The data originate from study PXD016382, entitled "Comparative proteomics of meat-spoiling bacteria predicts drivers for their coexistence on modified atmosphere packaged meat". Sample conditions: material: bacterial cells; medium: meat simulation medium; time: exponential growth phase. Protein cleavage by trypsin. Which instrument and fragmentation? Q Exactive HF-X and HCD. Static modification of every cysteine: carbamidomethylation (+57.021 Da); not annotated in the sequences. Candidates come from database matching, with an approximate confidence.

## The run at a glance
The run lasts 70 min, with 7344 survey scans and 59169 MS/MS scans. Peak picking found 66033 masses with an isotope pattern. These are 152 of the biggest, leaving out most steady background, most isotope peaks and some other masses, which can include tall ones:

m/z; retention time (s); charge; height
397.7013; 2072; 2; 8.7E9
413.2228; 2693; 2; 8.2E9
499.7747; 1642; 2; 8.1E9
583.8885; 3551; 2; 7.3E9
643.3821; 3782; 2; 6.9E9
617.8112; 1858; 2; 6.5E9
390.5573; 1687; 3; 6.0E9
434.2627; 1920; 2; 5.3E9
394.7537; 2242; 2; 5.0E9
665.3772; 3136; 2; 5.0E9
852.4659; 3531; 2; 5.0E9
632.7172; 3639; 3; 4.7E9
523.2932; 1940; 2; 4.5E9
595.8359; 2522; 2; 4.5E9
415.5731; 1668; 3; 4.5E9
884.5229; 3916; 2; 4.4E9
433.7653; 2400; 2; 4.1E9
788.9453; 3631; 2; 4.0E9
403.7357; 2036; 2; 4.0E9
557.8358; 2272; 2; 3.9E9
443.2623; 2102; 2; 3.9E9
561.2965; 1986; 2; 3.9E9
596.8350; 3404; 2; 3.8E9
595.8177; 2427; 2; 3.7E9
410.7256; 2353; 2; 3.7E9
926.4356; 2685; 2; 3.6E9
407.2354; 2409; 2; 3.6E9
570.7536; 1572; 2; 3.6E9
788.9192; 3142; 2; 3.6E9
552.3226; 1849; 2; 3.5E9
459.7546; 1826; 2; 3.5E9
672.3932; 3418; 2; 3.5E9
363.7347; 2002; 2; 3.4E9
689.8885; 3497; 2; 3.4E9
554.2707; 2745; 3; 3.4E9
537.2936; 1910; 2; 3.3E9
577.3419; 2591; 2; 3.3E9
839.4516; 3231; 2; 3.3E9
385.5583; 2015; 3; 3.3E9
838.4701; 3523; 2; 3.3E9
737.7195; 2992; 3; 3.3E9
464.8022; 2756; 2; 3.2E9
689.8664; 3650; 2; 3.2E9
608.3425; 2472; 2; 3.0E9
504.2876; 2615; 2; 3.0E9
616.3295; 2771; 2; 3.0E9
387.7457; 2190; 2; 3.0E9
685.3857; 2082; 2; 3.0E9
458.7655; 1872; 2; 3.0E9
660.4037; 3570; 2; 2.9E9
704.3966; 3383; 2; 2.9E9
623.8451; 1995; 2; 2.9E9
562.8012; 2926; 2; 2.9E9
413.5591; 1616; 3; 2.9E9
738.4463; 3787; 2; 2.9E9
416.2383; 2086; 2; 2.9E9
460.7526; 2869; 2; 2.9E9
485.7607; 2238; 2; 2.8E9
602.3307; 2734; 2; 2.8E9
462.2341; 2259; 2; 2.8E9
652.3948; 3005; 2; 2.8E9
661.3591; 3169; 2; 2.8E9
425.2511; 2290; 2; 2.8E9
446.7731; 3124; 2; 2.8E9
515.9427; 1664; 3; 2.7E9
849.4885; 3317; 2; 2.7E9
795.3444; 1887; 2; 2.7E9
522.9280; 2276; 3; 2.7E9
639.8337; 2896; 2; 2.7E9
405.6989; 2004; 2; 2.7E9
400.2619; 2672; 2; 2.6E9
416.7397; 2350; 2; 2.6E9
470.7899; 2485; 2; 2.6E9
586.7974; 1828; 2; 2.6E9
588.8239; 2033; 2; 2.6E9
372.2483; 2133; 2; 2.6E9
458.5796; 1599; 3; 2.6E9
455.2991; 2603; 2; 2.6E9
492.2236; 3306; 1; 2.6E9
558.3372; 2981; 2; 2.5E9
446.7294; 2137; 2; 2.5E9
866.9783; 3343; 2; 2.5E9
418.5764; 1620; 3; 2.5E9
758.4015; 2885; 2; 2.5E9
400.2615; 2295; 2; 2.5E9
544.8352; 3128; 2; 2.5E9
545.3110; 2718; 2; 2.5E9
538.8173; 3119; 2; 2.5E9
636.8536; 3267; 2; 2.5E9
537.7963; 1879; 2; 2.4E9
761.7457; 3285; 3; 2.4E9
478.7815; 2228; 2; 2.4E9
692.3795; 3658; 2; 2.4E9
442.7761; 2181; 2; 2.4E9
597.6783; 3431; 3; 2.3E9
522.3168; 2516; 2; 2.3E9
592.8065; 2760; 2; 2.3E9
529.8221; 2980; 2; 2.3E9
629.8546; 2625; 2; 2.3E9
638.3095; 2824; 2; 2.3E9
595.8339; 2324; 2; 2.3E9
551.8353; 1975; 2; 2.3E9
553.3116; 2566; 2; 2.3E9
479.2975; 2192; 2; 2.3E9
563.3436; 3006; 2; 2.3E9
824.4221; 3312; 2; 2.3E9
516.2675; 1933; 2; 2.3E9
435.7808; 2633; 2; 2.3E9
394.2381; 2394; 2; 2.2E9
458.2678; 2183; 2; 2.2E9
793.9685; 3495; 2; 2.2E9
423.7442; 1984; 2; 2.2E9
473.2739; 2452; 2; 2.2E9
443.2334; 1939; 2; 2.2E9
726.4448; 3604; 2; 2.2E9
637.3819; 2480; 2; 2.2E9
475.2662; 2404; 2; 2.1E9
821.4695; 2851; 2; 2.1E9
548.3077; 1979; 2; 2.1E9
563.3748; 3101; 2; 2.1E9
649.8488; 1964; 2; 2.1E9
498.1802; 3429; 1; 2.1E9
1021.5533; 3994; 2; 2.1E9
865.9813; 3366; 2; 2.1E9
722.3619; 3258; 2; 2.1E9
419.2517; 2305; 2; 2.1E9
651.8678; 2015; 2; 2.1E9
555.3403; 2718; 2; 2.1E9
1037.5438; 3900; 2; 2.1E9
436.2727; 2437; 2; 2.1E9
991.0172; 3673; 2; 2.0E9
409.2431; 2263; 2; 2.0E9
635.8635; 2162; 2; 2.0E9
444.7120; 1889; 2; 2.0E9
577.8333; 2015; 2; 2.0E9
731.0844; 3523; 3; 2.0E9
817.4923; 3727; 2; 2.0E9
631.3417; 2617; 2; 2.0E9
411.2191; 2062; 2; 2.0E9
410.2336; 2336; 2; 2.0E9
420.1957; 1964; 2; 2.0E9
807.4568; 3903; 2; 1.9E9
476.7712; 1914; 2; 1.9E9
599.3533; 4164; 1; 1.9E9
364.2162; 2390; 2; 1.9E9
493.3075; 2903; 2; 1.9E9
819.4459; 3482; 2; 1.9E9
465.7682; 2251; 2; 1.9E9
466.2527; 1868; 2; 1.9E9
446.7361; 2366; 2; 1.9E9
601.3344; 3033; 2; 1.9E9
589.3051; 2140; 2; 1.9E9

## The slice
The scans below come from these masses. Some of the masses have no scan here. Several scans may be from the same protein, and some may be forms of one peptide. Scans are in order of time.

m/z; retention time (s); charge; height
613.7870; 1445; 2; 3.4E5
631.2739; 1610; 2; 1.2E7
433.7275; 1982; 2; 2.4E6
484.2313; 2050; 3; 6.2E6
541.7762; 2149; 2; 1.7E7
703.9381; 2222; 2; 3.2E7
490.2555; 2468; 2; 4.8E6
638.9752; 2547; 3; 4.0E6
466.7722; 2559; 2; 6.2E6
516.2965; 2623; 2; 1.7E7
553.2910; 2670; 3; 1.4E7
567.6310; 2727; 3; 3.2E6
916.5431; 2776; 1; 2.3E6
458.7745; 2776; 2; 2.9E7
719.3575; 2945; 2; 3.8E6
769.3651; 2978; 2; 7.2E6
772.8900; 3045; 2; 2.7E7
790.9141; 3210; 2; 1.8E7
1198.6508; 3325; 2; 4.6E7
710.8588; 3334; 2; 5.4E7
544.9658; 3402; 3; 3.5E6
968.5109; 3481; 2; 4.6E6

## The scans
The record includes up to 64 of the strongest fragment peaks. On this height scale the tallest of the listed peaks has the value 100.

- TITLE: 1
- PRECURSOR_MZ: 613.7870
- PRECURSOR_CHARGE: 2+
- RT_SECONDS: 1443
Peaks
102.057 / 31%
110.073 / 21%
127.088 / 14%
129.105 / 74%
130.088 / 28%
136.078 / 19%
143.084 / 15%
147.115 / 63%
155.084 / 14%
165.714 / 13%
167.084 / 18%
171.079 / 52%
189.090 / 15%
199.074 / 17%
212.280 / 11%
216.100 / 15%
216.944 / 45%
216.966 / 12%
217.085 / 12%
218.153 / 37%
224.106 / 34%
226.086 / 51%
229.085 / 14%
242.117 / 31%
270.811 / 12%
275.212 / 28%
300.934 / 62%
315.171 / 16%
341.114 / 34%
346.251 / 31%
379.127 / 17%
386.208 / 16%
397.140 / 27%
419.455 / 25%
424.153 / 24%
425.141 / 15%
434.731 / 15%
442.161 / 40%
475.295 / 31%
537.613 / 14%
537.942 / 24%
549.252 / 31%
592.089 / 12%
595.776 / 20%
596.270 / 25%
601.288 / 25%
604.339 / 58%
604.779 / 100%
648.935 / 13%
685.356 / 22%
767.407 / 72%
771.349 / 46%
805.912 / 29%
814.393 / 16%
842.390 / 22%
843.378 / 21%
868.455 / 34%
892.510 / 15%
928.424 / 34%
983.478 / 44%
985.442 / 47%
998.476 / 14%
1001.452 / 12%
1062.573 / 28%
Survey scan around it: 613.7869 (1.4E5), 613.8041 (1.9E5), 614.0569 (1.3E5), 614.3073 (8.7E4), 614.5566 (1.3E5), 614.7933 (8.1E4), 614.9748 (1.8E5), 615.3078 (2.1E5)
Fragment assignments: 147.115 -> y1 +K, 275.212 -> y2 +K, 346.251 -> y3 +A, 475.295 -> y4 +E, 604.339 -> y5 +E, 767.407 -> y6 +Y, 868.455 -> y7 +T, 434.731 -> y7^2, 983.478 -> y8 +D, 129.105 -> y1-H2O, 130.088 -> y1-NH3, 226.086 -> b2-H2O, 341.114 -> b3-H2O, 442.161 -> b4-H2O, 102.057 -> a1, 216.100 -> a2, 604.779 -> precursor-H2O^2, 136.078 -> Y immonium
Match: ENDTYEEAKK
Assignment confidence: 99%
Source protein: Stage 0 sporulation protein (CNY62_06090, A0A1D2JYR3)

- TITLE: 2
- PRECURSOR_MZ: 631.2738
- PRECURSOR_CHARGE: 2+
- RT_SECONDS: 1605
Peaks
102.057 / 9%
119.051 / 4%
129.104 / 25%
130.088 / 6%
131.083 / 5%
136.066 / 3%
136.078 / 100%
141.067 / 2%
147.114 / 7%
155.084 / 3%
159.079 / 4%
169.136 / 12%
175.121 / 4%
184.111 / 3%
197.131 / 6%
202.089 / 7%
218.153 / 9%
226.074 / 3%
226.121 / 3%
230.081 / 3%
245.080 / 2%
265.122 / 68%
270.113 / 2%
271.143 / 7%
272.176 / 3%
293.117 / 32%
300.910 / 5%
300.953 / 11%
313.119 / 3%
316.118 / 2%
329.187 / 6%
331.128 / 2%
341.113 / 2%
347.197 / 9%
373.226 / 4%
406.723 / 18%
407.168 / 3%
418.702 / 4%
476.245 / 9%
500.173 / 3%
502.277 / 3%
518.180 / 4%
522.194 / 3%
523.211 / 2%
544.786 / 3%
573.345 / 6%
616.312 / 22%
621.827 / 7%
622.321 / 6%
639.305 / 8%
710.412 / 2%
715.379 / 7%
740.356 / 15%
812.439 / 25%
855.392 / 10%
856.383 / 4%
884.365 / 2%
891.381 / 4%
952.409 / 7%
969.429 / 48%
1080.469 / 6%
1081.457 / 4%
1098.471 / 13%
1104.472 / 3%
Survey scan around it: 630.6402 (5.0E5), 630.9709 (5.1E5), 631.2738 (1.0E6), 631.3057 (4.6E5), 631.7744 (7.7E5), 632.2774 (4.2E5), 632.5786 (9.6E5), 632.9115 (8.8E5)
Fragment assignments: 147.114 -> y1 +K, 218.153 -> y2 +A, 347.197 -> y3 +E, 476.245 -> y4 +E, 639.305 -> y5 +Y, 740.356 -> y6 +T, 855.392 -> y7 +D, 969.429 -> y8 +N, 1098.471 -> y9 +E, 293.117 -> b2 +YE, 522.194 -> b4 +ND, 129.104 -> y1-H2O, 130.088 -> y1-NH3, 329.187 -> y3-H2O, 952.409 -> y8-NH3, 1080.469 -> y9-H2O, 265.122 -> a2, 230.081 -> internal-ND, 313.119 -> internal-NDT-H2O, 331.128 -> internal-NDT, 523.211 -> internal-TYEE, 102.057 -> E immonium, 136.078 -> Y immonium
Match: YENDTYEEAK
Assignment confidence: 99%
Source protein: Stage 0 sporulation protein (CNY62_06090, A0A1D2JYR3)

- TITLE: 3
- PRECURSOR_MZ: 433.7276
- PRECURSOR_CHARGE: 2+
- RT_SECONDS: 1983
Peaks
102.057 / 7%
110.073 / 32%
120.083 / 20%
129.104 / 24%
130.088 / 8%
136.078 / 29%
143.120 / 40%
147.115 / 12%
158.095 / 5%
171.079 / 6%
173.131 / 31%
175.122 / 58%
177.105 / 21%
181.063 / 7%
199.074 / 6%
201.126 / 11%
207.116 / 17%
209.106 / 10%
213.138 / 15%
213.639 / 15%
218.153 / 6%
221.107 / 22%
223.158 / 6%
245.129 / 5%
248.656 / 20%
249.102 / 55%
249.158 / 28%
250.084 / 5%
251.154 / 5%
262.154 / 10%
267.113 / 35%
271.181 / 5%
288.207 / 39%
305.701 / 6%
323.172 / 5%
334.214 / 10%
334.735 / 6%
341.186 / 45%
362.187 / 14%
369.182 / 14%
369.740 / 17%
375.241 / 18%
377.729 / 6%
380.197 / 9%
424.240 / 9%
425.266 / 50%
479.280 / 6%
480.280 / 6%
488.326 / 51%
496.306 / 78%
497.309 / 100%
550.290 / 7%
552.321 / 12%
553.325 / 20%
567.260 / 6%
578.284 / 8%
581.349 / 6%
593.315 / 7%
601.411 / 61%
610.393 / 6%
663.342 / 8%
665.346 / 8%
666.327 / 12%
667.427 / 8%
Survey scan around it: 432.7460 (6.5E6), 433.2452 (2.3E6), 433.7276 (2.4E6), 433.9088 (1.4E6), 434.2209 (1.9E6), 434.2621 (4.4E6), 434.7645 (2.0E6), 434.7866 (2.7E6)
Fragment assignments: no ion series assigned
Match: unknown

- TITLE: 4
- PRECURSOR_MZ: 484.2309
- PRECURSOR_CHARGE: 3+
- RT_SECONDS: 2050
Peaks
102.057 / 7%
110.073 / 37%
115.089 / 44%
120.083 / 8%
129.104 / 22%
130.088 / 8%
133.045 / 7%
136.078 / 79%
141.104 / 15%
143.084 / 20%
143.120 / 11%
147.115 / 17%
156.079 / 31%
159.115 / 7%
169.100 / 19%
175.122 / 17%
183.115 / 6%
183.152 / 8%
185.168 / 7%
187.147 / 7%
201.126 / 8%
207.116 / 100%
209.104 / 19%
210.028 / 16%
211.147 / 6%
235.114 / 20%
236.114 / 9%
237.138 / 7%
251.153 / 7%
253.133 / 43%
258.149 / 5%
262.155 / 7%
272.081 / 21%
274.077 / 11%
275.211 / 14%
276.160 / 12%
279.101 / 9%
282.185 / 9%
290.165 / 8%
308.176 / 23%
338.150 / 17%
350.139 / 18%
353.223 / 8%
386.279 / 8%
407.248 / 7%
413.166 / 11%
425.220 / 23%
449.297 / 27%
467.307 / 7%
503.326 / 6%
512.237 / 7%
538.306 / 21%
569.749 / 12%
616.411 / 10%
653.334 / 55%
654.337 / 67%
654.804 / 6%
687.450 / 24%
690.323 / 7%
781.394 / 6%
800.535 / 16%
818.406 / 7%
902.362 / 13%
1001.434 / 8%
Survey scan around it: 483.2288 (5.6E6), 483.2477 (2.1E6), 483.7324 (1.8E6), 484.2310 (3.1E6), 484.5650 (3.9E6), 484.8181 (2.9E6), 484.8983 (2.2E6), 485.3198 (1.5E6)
Fragment assignments: 156.079 -> y1 +H, 253.133 -> y2 +P, 413.166 -> y3 +C, 512.237 -> y4 +V, 902.362 -> y7 +TCE, 1001.434 -> y8 +V, 569.749 -> y9^2 +H, 654.804 -> y11^2 +GI, 690.323 -> y12^2 +A, 143.084 -> b2 +AA, 115.089 -> a2, 308.176 -> internal-GIH, 407.248 -> internal-GIHV, 102.057 -> E immonium, 110.073 -> H immonium, 133.045 -> C(cam) immonium
Match: AAGIHVTCEVCPH
Assignment confidence: 99%
Source protein: Dihydroorotase (pyrC, A0A1D2LDK1)

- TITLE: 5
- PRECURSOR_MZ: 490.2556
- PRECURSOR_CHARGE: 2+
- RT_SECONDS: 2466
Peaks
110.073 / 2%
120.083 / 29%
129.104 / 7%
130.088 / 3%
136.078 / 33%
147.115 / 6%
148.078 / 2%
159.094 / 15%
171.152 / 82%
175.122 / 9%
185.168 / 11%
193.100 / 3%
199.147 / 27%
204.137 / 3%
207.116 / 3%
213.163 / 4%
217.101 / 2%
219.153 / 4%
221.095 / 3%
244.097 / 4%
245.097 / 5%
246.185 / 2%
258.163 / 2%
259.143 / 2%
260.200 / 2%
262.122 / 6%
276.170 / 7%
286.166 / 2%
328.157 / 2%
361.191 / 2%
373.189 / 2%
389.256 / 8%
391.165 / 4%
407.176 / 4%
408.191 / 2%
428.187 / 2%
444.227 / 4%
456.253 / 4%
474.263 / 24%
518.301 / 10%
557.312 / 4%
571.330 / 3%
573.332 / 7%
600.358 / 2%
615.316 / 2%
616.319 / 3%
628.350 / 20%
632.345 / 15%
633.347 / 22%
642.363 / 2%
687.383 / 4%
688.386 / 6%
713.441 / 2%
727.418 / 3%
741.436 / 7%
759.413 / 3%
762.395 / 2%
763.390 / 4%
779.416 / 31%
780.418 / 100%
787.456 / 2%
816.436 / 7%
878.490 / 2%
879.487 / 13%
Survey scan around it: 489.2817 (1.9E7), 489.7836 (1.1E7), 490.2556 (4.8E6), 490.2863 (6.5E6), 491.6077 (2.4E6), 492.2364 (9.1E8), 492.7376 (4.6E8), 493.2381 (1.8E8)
Fragment assignments: 147.115 -> y1 +K, 474.263 -> y4 +PTE, 573.332 -> y5 +V, 759.413 -> y6 +W, 816.436 -> y7 +G, 221.095 -> b2 +YG, 407.176 -> b3 +W, 129.104 -> y1-H2O, 130.088 -> y1-NH3, 456.253 -> y4-H2O, 193.100 -> a2, 136.078 -> Y immonium, 159.094 -> W immonium
Match: YGWVPTEK
Assignment confidence: 99%
Source protein: Glycerate 2-kinase (garK, A0A1D2L5K2)
Looks chimeric with: VVFNEITR [z=2] - 175.122 -> y1, 199.147 -> b2, 276.170 -> y2, 389.256 -> y3, 518.301 -> y4, 632.345 -> y5, 779.416 -> y6, 878.490 -> y7

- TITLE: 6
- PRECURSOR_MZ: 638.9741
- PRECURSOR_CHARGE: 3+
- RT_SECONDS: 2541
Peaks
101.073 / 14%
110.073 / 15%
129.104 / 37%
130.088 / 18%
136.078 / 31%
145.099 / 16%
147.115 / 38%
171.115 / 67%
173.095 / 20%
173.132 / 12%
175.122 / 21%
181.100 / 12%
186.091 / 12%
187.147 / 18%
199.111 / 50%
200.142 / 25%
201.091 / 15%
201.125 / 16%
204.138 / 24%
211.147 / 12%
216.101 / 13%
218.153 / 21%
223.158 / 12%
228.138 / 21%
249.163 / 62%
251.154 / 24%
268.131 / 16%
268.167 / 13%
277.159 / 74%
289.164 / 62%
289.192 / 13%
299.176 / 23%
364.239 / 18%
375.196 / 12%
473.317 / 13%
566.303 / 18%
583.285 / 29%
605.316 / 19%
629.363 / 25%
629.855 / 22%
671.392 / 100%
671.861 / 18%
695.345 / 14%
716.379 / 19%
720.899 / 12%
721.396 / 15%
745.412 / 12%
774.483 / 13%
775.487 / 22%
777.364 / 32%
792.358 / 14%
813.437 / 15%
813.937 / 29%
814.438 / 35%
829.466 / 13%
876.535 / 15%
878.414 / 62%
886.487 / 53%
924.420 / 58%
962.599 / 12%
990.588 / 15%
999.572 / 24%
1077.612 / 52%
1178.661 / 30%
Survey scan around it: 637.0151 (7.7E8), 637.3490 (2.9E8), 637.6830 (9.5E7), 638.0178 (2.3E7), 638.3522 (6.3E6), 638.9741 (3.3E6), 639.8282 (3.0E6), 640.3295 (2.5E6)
Fragment assignments: 147.115 -> y1 +K, 605.316 -> y5, 777.364 -> y7 +GD, 878.414 -> y8 +T, 251.154 -> b2 +HL, 364.239 -> b3 +I, 566.303 -> b5 +SD, 695.345 -> b6 +E, 924.420 -> b8 +ND, 129.104 -> y1-H2O, 130.088 -> y1-NH3, 792.358 -> b7-NH3, 223.158 -> a2, 110.073 -> H immonium
Match: HLISDENDITGDTGNWK
Assignment confidence: 99%
Source protein: Dihydroorotase (pyrC, A0A1D2LDK1)

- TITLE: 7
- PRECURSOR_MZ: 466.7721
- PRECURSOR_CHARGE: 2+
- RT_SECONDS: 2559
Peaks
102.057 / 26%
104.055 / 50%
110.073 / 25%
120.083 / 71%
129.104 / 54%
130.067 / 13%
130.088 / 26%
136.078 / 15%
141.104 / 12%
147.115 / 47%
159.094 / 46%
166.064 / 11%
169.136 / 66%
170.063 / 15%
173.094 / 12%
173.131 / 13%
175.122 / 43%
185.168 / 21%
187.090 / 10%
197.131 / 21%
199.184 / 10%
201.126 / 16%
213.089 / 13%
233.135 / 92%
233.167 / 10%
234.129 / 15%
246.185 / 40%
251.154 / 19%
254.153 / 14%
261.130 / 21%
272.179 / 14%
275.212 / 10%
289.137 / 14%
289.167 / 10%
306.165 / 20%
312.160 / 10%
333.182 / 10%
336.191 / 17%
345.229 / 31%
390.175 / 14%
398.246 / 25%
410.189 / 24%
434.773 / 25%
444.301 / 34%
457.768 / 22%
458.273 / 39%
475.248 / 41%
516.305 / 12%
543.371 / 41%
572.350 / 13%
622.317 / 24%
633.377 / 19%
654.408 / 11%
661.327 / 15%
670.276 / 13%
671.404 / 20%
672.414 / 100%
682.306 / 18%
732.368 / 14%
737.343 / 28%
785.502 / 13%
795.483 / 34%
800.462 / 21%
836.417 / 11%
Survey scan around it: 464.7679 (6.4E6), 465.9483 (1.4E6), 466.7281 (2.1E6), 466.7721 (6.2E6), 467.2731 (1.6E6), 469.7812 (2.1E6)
Fragment assignments: 175.122 -> y1 +R, 345.229 -> y3 +GI, 444.301 -> y4 +V, 543.371 -> y5 +V, 672.414 -> y6 +E, 785.502 -> y7 +I, 261.130 -> b2 +M[Oxidation]I, 390.175 -> b3 +E, 654.408 -> y6-H2O, 197.131 -> b2-CH4SO, 233.135 -> a2, 434.773 -> precursor-CH4SO^2, 457.768 -> precursor-H2O^2, 102.057 -> E immonium, 104.055 -> M immonium
Match: M[Oxidation]IEVVGIR
Assignment confidence: 99%
Source protein: Stage 0 sporulation protein (CNY62_06090, A0A1D2JYR3)

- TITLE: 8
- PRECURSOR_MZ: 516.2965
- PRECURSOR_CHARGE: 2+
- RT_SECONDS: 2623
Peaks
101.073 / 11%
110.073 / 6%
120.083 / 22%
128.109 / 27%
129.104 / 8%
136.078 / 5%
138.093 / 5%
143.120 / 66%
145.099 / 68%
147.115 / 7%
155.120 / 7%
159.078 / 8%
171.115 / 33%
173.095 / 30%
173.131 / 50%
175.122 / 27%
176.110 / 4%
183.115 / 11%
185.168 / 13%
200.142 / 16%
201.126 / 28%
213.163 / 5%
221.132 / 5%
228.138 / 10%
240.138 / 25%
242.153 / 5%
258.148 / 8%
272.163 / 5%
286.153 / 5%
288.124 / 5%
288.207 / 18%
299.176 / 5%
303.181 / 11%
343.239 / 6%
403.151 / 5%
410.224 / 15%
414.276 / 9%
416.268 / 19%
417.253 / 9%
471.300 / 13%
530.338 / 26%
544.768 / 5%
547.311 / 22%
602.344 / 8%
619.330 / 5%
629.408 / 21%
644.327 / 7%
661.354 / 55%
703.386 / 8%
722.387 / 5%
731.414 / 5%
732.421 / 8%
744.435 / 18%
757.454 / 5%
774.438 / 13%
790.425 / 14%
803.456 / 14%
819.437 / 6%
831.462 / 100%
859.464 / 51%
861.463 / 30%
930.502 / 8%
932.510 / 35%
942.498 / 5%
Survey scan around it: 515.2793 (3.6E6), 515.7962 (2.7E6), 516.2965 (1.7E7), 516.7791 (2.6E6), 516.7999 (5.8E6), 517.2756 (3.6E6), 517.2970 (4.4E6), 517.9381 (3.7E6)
Fragment assignments: 175.122 -> y1 +R, 303.181 -> y2 +Q, 416.268 -> y3 +L, 547.311 -> y4 +M, 661.354 -> y5 +N, 774.438 -> y6 +L, 831.462 -> y7 +G, 932.510 -> y8 +T, 201.126 -> b2 +VT, 258.148 -> b3 +G, 286.153 -> y2-NH3, 644.327 -> y5-NH3, 183.115 -> b2-H2O, 240.138 -> b3-H2O, 173.131 -> a2, 272.163 -> internal-TGL, 101.073 -> Q immonium
Match: VTGLNMLQR
Assignment confidence: 99%
Source protein: Stage 0 sporulation protein (CNY62_06090, A0A1D2JYR3)

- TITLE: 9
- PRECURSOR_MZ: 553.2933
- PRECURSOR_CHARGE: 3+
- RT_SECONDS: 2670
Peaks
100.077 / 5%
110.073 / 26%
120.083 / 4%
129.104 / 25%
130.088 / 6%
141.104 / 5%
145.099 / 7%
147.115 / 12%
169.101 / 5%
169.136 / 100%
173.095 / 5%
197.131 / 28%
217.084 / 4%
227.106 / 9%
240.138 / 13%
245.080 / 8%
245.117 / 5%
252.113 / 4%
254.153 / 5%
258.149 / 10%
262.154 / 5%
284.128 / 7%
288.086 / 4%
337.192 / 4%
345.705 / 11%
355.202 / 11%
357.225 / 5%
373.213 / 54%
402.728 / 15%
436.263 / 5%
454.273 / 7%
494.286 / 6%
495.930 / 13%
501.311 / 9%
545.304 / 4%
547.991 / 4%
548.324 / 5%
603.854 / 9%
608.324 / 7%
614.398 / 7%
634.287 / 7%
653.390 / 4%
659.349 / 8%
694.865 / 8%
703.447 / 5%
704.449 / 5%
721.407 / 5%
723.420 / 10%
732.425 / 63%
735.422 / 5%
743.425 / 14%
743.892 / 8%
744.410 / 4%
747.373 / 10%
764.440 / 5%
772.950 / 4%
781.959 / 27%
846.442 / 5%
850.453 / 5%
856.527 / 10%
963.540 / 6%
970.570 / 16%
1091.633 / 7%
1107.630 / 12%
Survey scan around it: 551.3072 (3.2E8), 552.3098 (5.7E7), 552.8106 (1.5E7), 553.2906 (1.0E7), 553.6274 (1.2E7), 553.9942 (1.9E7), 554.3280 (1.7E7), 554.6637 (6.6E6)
Fragment assignments: 262.154 -> y2 +SR, 634.287 -> y5 +ENE, 747.373 -> y6 +I, 846.442 -> y7 +V, 659.349 -> y11^2, 694.865 -> y12^2 +A, 495.930 -> y13^3 +P, 173.095 -> b2 +AT, 145.099 -> a2
Match: ATPADIDKVIENESR
Assignment confidence: 90%
Source protein: Stage 0 sporulation protein (CNY62_06090, A0A1D2JYR3)

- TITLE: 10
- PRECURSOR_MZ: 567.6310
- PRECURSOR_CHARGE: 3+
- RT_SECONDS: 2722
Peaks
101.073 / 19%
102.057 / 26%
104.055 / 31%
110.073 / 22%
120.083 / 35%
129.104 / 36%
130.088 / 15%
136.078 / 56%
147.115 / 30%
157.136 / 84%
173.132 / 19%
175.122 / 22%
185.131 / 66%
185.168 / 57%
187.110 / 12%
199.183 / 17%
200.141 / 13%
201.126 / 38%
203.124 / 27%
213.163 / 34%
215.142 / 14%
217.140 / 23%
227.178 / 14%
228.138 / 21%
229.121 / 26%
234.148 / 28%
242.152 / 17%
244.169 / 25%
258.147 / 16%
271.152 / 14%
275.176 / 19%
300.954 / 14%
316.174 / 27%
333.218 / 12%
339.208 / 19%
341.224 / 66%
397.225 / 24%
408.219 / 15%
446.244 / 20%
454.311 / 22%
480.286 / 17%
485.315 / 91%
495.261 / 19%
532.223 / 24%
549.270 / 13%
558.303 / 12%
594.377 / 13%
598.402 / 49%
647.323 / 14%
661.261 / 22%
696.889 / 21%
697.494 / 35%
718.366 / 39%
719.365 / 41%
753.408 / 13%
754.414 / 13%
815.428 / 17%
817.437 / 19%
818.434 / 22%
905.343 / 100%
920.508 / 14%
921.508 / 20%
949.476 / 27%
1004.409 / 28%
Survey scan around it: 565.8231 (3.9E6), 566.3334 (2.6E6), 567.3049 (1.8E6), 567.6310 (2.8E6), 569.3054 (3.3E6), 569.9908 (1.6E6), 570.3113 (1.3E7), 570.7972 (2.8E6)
Fragment assignments: 147.115 -> y1 +K, 275.176 -> y2 +Q, 485.315 -> y4 +PL, 598.402 -> y5 +L, 532.223 -> b4, 661.261 -> b5 +E, 905.343 -> b7 +ED, 1004.409 -> b8 +V, 129.104 -> y1-H2O, 130.088 -> y1-NH3, 258.147 -> y2-NH3, 339.208 -> internal-PLQ, 101.073 -> Q immonium, 102.057 -> E immonium, 104.055 -> M immonium
Match: REMDEEDVVLPLQK
Assignment confidence: 99%
Source protein: Stage 0 sporulation protein (CNY62_06090, A0A1D2JYR3)
Looks chimeric with: AIMVASYHQL [z=2] - 185.131 -> b2, 316.174 -> b3, 397.225 -> y3, 647.323 -> y5, 718.366 -> y6, 817.437 -> y7

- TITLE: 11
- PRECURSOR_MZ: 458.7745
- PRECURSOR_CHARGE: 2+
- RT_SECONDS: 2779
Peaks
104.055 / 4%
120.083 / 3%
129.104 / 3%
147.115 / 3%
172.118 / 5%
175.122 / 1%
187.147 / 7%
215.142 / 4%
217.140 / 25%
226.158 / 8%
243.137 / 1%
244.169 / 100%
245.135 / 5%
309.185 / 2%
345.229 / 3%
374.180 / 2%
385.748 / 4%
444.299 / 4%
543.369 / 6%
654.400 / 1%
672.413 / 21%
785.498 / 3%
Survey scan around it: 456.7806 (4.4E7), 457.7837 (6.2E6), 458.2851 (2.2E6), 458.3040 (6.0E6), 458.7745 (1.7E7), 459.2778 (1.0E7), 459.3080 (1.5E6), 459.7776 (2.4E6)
Against scan 7, the neutral mass is about 16.00 Da lighter. Shared peaks include that scan's y1, y3, y4, y5, y6 and y7. Moved by the same mass: scan 7's b2 to 245.135, b3 to 374.180.
Fragment assignments: 175.122 -> y1 +R, 345.229 -> y3 +GI, 444.299 -> y4 +V, 543.369 -> y5 +V, 672.413 -> y6 +E, 785.498 -> y7 +I, 245.135 -> b2 +MI, 374.180 -> b3 +E, 654.400 -> y6-H2O, 217.140 -> a2, 104.055 -> M immonium
Match: MIEVVGIR
Assignment confidence: 99%
Source protein: Stage 0 sporulation protein (CNY62_06090, A0A1D2JYR3)

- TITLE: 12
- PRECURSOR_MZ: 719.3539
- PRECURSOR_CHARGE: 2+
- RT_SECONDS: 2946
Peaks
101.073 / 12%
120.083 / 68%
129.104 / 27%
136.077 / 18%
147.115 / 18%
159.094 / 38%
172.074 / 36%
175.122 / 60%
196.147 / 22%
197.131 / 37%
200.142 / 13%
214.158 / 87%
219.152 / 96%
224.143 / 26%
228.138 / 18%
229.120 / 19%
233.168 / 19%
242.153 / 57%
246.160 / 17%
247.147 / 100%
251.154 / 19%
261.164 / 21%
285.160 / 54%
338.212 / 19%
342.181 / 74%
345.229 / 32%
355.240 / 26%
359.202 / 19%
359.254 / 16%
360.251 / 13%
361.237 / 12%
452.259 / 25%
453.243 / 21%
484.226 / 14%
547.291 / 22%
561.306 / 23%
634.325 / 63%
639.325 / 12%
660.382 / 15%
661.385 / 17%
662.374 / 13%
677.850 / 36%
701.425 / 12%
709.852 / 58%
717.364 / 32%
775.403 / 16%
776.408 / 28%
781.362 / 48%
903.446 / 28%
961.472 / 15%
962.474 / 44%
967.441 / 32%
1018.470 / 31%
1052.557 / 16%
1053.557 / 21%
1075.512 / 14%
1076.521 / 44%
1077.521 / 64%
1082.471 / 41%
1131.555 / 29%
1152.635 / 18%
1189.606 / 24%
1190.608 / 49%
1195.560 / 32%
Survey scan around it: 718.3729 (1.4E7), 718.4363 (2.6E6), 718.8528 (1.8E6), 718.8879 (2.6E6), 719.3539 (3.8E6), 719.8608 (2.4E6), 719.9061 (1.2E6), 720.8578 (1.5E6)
Fragment assignments: 175.122 -> y1 +R, 246.160 -> y2 +A, 345.229 -> y3 +V, 547.291 -> y5 +SD, 634.325 -> y6 +S, 781.362 -> y7 +M[Oxidation], 967.441 -> y8 +W, 484.226 -> y8^2, 1082.471 -> y9 +D, 1195.560 -> y10 +L, 242.153 -> b2 +QL, 355.240 -> b3 +L, 717.364 -> y7-CH4SO, 903.446 -> y8-CH4SO, 1018.470 -> y9-CH4SO, 1131.555 -> y10-CH4SO, 224.143 -> b2-H2O, 338.212 -> b3-NH3, 452.259 -> b4-H2O, 453.243 -> b4-NH3, 639.325 -> b5-NH3, 101.073 -> a1, 214.158 -> a2, 709.852 -> precursor-H2O^2, 159.094 -> W immonium
Match: QLLDWM[Oxidation]SSDVAR selected as M+1
Assignment confidence: 99%
Source protein: Dihydroorotase (pyrC, A0A1D2LDK1)

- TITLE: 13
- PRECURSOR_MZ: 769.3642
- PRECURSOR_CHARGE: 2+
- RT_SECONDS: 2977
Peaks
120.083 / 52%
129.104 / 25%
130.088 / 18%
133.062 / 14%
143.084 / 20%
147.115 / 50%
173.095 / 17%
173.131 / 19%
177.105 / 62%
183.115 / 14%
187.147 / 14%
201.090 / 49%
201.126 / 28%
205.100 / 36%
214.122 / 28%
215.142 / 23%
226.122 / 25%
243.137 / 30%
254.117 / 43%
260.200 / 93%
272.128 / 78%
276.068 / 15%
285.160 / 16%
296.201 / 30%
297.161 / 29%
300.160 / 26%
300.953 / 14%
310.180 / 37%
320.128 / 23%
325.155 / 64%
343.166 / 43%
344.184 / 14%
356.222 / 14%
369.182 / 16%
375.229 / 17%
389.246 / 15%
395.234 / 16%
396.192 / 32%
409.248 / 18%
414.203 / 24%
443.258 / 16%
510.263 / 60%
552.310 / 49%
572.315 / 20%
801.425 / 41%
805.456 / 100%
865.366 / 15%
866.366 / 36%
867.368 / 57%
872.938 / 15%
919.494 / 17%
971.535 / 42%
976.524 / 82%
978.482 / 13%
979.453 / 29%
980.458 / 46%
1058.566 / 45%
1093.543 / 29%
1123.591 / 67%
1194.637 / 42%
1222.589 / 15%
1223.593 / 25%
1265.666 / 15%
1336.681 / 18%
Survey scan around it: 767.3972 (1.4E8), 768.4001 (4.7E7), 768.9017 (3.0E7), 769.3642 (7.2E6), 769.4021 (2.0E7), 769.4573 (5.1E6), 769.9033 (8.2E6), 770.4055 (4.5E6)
Fragment assignments: 147.115 -> y1 +K, 310.180 -> y2 +Y, 409.248 -> y3 +V, 572.315 -> y4 +Y, 801.425 -> y6 +TQ, 971.535 -> y8 +GL, 1058.566 -> y9 +S, 205.100 -> b2 +GF, 320.128 -> b3 +D, 129.104 -> y1-H2O, 130.088 -> y1-NH3, 177.105 -> a2, 120.083 -> F immonium
Match: GFDCSGLTQYVYK
Assignment confidence: 99%
Source protein: Putative cell wall-associated hydrolase (BTBSAS_30131, A0A1D2KP47)
Looks chimeric with: EAAAAFGNPGVYLEK [z=2] - 201.090 -> b2, 272.128 -> b3, 343.166 -> b4, 389.246 -> y3, 414.203 -> b5, 552.310 -> y4, 805.456 -> y7, 919.494 -> y8, 976.524 -> y9, 1123.591 -> y10, 1194.637 -> y11, 1265.666 -> y12

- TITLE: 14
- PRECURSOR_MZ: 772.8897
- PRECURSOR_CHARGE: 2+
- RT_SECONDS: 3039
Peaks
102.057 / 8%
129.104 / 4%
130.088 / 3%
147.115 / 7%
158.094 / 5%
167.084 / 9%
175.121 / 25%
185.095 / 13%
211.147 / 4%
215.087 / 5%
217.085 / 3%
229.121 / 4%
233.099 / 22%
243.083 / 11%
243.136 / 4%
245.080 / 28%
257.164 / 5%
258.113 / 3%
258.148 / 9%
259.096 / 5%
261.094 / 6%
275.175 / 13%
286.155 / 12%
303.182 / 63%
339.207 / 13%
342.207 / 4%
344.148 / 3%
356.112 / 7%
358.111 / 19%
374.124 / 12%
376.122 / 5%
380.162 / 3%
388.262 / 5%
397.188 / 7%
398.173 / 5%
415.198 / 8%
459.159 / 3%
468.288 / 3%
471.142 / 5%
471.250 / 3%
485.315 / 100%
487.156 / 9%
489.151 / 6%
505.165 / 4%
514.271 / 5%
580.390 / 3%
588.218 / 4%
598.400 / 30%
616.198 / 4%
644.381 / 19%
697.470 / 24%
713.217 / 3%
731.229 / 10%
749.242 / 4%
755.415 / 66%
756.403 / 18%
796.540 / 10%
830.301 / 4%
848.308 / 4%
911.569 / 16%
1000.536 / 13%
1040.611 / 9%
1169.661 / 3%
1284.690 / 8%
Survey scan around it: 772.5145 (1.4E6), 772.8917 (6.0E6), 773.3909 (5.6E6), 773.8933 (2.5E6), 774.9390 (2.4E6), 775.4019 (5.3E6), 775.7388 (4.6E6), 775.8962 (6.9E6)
Compared with scan 10, the neutral mass is about 156.11 Da lighter. Recurring here: that scan's y1, y2, y4 and y5. Shifted by that mass: scan 10's b4 to 376.122 (b3 here), b5 to 505.165 (b4 here), b7 to 749.242 (b6 here), b8 to 848.308 (b7 here).
Fragment assignments: 147.115 -> y1 +K, 275.175 -> y2 +Q, 388.262 -> y3 +L, 485.315 -> y4 +P, 598.400 -> y5 +L, 697.470 -> y6 +V, 796.540 -> y7 +V, 911.569 -> y8 +D, 1040.611 -> y9 +E, 1169.661 -> y10 +E, 1284.690 -> y11 +D, 261.094 -> b2 +EM, 376.122 -> b3 +D, 505.165 -> b4 +E, 749.242 -> b6 +ED, 848.308 -> b7 +V, 129.104 -> y1-H2O, 130.088 -> y1-NH3, 257.164 -> y2-H2O, 258.148 -> y2-NH3, 468.288 -> y4-NH3, 243.083 -> b2-H2O, 358.111 -> b3-H2O, 487.156 -> b4-H2O, 616.198 -> b5-H2O, 731.229 -> b6-H2O, 830.301 -> b7-H2O, 102.057 -> a1, 233.099 -> a2, 211.147 -> internal-LP, 217.085 -> internal-DE-CO, 245.080 -> internal-DE, 259.096 -> internal-EE, 339.207 -> internal-PLQ, 344.148 -> internal-EDV, 356.112 -> internal-DEE-H2O, 374.124 -> internal-DEE, 489.151 -> internal-DEED
Match: EMDEEDVVLPLQK
Assignment confidence: 99%
Source protein: Stage 0 sporulation protein (CNY62_06090, A0A1D2JYR3)

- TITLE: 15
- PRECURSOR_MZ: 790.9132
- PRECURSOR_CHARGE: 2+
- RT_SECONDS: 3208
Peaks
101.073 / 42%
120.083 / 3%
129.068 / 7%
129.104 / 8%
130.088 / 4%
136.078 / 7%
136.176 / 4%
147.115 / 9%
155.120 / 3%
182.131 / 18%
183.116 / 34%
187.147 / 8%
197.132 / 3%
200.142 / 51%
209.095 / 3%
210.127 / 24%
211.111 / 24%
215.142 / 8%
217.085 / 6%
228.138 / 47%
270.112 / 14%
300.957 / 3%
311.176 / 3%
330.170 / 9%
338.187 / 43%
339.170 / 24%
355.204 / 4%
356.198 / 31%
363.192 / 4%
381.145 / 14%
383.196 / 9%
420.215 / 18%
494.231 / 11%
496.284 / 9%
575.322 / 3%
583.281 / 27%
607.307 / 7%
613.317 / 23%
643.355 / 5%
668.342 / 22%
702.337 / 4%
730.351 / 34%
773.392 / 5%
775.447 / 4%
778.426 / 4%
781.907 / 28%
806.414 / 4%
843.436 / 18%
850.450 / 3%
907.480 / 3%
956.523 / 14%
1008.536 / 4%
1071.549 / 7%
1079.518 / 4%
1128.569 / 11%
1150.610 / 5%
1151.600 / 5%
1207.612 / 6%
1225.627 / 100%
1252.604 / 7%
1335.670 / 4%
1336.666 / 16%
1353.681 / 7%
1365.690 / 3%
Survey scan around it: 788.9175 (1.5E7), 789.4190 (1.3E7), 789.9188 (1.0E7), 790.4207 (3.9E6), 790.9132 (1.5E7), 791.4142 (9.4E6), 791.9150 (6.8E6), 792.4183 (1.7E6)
Fragment assignments: 147.115 -> y1 +K, 363.192 -> y3 +SE, 420.215 -> y4 +G, 583.281 -> y5 +Y, 730.351 -> y6 +F, 843.436 -> y7 +L, 956.523 -> y8 +L, 1071.549 -> y9 +D, 1128.569 -> y10 +G, 1225.627 -> y11 +P, 613.317 -> y11^2, 1353.681 -> y12 +Q, 228.138 -> b2 +QV, 356.198 -> b3 +Q, 129.104 -> y1-H2O, 130.088 -> y1-NH3, 1207.612 -> y11-H2O, 1335.670 -> y12-H2O, 1336.666 -> y12-NH3, 668.342 -> y12-H2O^2, 210.127 -> b2-H2O, 211.111 -> b2-NH3, 338.187 -> b3-H2O, 339.170 -> b3-NH3, 101.073 -> a1, 200.142 -> a2, 781.907 -> precursor-H2O^2, 217.085 -> internal-SE, 270.112 -> internal-PGD, 383.196 -> internal-PGDL, 496.284 -> internal-PGDLL, 643.355 -> internal-PGDLLF, 120.083 -> F immonium, 136.078 -> Y immonium
Match: QVQPGDLLFYGSEK
Assignment confidence: 99%
Source protein: Putative cell wall-associated hydrolase (BTBSAS_30131, A0A1D2KP47)

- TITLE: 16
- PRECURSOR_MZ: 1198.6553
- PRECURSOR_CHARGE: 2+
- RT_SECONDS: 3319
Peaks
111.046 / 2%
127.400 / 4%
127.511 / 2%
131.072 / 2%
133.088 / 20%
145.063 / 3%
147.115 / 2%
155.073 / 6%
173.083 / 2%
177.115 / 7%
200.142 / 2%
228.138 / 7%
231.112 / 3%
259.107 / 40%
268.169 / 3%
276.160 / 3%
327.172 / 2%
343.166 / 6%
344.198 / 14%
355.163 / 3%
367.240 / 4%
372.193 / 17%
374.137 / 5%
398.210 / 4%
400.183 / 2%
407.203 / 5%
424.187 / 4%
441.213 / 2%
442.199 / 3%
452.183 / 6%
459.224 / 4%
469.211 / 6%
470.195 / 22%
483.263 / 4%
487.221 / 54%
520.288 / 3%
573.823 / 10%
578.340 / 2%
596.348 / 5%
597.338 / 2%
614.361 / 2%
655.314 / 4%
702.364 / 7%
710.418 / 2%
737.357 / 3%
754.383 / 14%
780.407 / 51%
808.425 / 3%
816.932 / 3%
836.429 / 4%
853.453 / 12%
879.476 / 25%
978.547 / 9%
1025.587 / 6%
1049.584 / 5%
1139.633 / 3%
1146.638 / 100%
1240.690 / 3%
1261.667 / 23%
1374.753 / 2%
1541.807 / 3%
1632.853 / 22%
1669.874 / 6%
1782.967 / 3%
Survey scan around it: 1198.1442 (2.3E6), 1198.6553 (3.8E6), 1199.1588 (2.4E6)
Fragment assignments: 702.364 -> y7, 1025.587 -> y10 +PLI, 1139.633 -> y11 +N, 1240.690 -> y12 +T, 1541.807 -> y15 +SDV, 1669.874 -> y17 +GA, 1782.967 -> y18 +I, 1049.584 -> y21^2 +TTI, 614.361 -> b6, 483.263 -> b5-H2O, 596.348 -> b6-H2O, 597.338 -> b6-NH3, 710.418 -> b7-NH3
Match: LANTTIIGASDVTNPLIGENGAVR
Assignment confidence: 90%
Source protein: Glycerate 2-kinase (garK, A0A1D2L5K2)

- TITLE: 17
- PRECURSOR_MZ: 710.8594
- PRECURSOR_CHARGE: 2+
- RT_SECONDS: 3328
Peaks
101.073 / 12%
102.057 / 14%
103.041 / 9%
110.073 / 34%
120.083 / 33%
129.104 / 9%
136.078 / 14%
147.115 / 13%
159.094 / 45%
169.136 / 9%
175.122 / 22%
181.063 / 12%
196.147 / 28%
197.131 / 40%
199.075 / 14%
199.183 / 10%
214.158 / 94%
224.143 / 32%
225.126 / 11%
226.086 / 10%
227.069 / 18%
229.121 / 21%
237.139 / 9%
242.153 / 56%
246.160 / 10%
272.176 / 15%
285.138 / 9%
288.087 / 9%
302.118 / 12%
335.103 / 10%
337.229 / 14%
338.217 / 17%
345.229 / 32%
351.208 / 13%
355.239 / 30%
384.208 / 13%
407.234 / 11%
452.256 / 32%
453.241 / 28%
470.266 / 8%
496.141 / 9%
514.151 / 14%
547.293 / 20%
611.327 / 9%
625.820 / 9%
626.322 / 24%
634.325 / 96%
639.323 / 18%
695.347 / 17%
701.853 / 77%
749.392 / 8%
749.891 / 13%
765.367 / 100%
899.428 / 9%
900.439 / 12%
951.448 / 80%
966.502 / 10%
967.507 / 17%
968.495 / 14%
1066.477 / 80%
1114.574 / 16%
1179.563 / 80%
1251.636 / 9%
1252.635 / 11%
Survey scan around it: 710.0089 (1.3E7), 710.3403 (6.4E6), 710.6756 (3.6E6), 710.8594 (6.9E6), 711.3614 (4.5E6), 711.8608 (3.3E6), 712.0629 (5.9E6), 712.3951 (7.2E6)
Fragment assignments: 175.122 -> y1 +R, 246.160 -> y2 +A, 345.229 -> y3 +V, 547.293 -> y5 +SD, 634.325 -> y6 +S, 765.367 -> y7 +M, 951.448 -> y8 +W, 1066.477 -> y9 +D, 1179.563 -> y10 +L, 242.153 -> b2 +QL, 355.239 -> b3 +L, 470.266 -> b4 +D, 224.143 -> b2-H2O, 225.126 -> b2-NH3, 337.229 -> b3-H2O, 452.256 -> b4-H2O, 453.241 -> b4-NH3, 639.323 -> b5-NH3, 101.073 -> a1, 214.158 -> a2, 701.853 -> precursor-H2O^2, 229.121 -> internal-LD, 302.118 -> internal-DW, 159.094 -> W immonium
Match: QLLDWMSSDVAR
Assignment confidence: 99%
Source protein: Dihydroorotase (pyrC, A0A1D2LDK1)

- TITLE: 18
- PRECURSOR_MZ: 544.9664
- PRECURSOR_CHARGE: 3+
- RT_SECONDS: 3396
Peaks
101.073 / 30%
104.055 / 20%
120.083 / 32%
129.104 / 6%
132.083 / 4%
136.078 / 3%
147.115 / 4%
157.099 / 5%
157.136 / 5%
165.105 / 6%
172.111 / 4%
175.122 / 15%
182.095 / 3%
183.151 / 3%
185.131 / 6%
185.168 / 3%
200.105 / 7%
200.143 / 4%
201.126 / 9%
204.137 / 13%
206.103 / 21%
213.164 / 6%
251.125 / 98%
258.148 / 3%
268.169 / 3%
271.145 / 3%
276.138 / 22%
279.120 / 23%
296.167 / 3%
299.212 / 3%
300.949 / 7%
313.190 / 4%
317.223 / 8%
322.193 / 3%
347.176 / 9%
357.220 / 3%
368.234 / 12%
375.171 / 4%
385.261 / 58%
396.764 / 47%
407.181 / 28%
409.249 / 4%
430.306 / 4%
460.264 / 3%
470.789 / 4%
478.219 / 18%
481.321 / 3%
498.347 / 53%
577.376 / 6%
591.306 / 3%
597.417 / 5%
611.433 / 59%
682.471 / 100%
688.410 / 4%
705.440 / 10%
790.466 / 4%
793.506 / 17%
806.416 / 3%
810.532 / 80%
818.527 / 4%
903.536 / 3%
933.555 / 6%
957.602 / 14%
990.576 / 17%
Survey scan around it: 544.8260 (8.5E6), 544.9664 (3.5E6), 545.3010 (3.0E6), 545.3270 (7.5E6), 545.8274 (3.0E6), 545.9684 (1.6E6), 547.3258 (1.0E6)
Fragment assignments: no ion series assigned
Match: unknown

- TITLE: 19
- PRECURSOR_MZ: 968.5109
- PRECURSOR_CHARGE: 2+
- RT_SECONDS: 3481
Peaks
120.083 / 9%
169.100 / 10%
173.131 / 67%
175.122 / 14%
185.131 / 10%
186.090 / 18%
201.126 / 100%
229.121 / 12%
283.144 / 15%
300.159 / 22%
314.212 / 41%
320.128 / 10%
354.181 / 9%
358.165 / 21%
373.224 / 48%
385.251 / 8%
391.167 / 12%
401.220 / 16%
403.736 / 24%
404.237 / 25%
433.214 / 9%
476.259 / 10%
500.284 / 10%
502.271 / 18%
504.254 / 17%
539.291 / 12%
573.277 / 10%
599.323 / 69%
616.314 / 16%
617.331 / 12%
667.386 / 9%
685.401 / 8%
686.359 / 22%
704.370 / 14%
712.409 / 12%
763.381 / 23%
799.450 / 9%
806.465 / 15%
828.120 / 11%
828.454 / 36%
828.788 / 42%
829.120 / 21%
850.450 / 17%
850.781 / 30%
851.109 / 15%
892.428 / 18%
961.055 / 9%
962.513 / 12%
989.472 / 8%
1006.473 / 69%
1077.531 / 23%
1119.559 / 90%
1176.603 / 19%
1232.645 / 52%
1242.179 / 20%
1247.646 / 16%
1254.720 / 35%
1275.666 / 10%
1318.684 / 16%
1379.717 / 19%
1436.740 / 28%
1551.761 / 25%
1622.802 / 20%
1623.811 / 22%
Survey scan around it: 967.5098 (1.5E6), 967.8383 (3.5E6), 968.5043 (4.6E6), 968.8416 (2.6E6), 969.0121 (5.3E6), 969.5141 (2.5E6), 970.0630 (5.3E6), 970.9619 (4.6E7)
Fragment assignments: 175.122 -> y1 +R, 373.224 -> y3 +PT, 502.271 -> y4 +E, 616.314 -> y5 +N, 763.381 -> y6 +F, 892.428 -> y7 +E, 1006.473 -> y8 +N, 1119.559 -> y9 +I, 1232.645 -> y10 +I, 1379.717 -> y11 +F, 1436.740 -> y12 +G, 1551.761 -> y13 +N[Deamidated], 1622.802 -> y14 +A, 201.126 -> b2 +TV, 314.212 -> b3 +I, 385.251 -> b4 +A, 704.370 -> b7 +N[Deamidated]GF, 539.291 -> b6-H2O, 686.359 -> b7-H2O, 799.450 -> b8-H2O, 173.131 -> a2, 185.131 -> internal-IA, 300.159 -> internal-IAN[Deamidated], 320.128 -> internal-N[Deamidated]GF, 391.167 -> internal-NEF, 433.214 -> internal-N[Deamidated]GFI, 504.254 -> internal-INEF, 120.083 -> F immonium, 1623.811 -> y14+i
Match: TVIAN[Deamidated]GFIINEFNEPTR
Assignment confidence: 99%
Source protein: Dihydroorotase (pyrC, A0A1D2LDK1)

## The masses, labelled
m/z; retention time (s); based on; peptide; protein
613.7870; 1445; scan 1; ENDTYEEAKK; Stage 0 sporulation protein (A0A1D2JYR3)
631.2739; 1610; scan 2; YENDTYEEAK; Stage 0 sporulation protein (A0A1D2JYR3)
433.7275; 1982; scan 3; unassigned; -
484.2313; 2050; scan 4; AAGIHVTCEVCPH; pyrC
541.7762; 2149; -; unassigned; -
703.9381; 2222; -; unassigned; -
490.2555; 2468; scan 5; YGWVPTEK; garK
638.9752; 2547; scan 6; HLISDENDITGDTGNWK; pyrC
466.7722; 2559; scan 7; M[Oxidation]IEVVGIR; Stage 0 sporulation protein (A0A1D2JYR3)
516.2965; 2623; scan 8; VTGLNMLQR; Stage 0 sporulation protein (A0A1D2JYR3)
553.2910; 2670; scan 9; ATPADIDKVIENESR; Stage 0 sporulation protein (A0A1D2JYR3)
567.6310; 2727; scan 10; REMDEEDVVLPLQK; Stage 0 sporulation protein (A0A1D2JYR3)
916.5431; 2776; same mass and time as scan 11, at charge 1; MIEVVGIR; Stage 0 sporulation protein (A0A1D2JYR3)
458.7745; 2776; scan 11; MIEVVGIR; Stage 0 sporulation protein (A0A1D2JYR3)
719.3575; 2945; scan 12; QLLDWM[Oxidation]SSDVAR selected as M+1; pyrC
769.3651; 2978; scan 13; GFDCSGLTQYVYK; Putative cell wall-associated hydrolase (A0A1D2KP47)
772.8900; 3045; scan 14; EMDEEDVVLPLQK; Stage 0 sporulation protein (A0A1D2JYR3)
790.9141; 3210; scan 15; QVQPGDLLFYGSEK; Putative cell wall-associated hydrolase (A0A1D2KP47)
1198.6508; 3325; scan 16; LANTTIIGASDVTNPLIGENGAVR; garK
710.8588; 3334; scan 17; QLLDWMSSDVAR; pyrC
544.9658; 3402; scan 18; unassigned; -
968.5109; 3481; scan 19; TVIAN[Deamidated]GFIINEFNEPTR; pyrC

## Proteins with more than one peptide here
- Scans 1, 2, 7, 8, 9, 10, 11 and 14: 7 peptides of Stage 0 sporulation protein (CNY62_06090, A0A1D2JYR3). These scans cover residues 1-8, 49-62, 67-81, 207-217 and 235-243 of its 271 residues.
- Scans 4, 6, 12, 17 and 19: 4 peptides of Dihydroorotase (pyrC, A0A1D2LDK1). These scans cover residues 2-18, 250-279 and 352-363 of its 428 residues.
- Scans 5 and 16: 2 peptides of Glycerate 2-kinase (garK, A0A1D2L5K2). These scans cover residues 76-83 and 181-204 of its 370 residues.
- Scans 13 and 15: 2 peptides of Putative cell wall-associated hydrolase (BTBSAS_30131, A0A1D2KP47). These scans cover residues 54-66 and 92-105 of its 147 residues.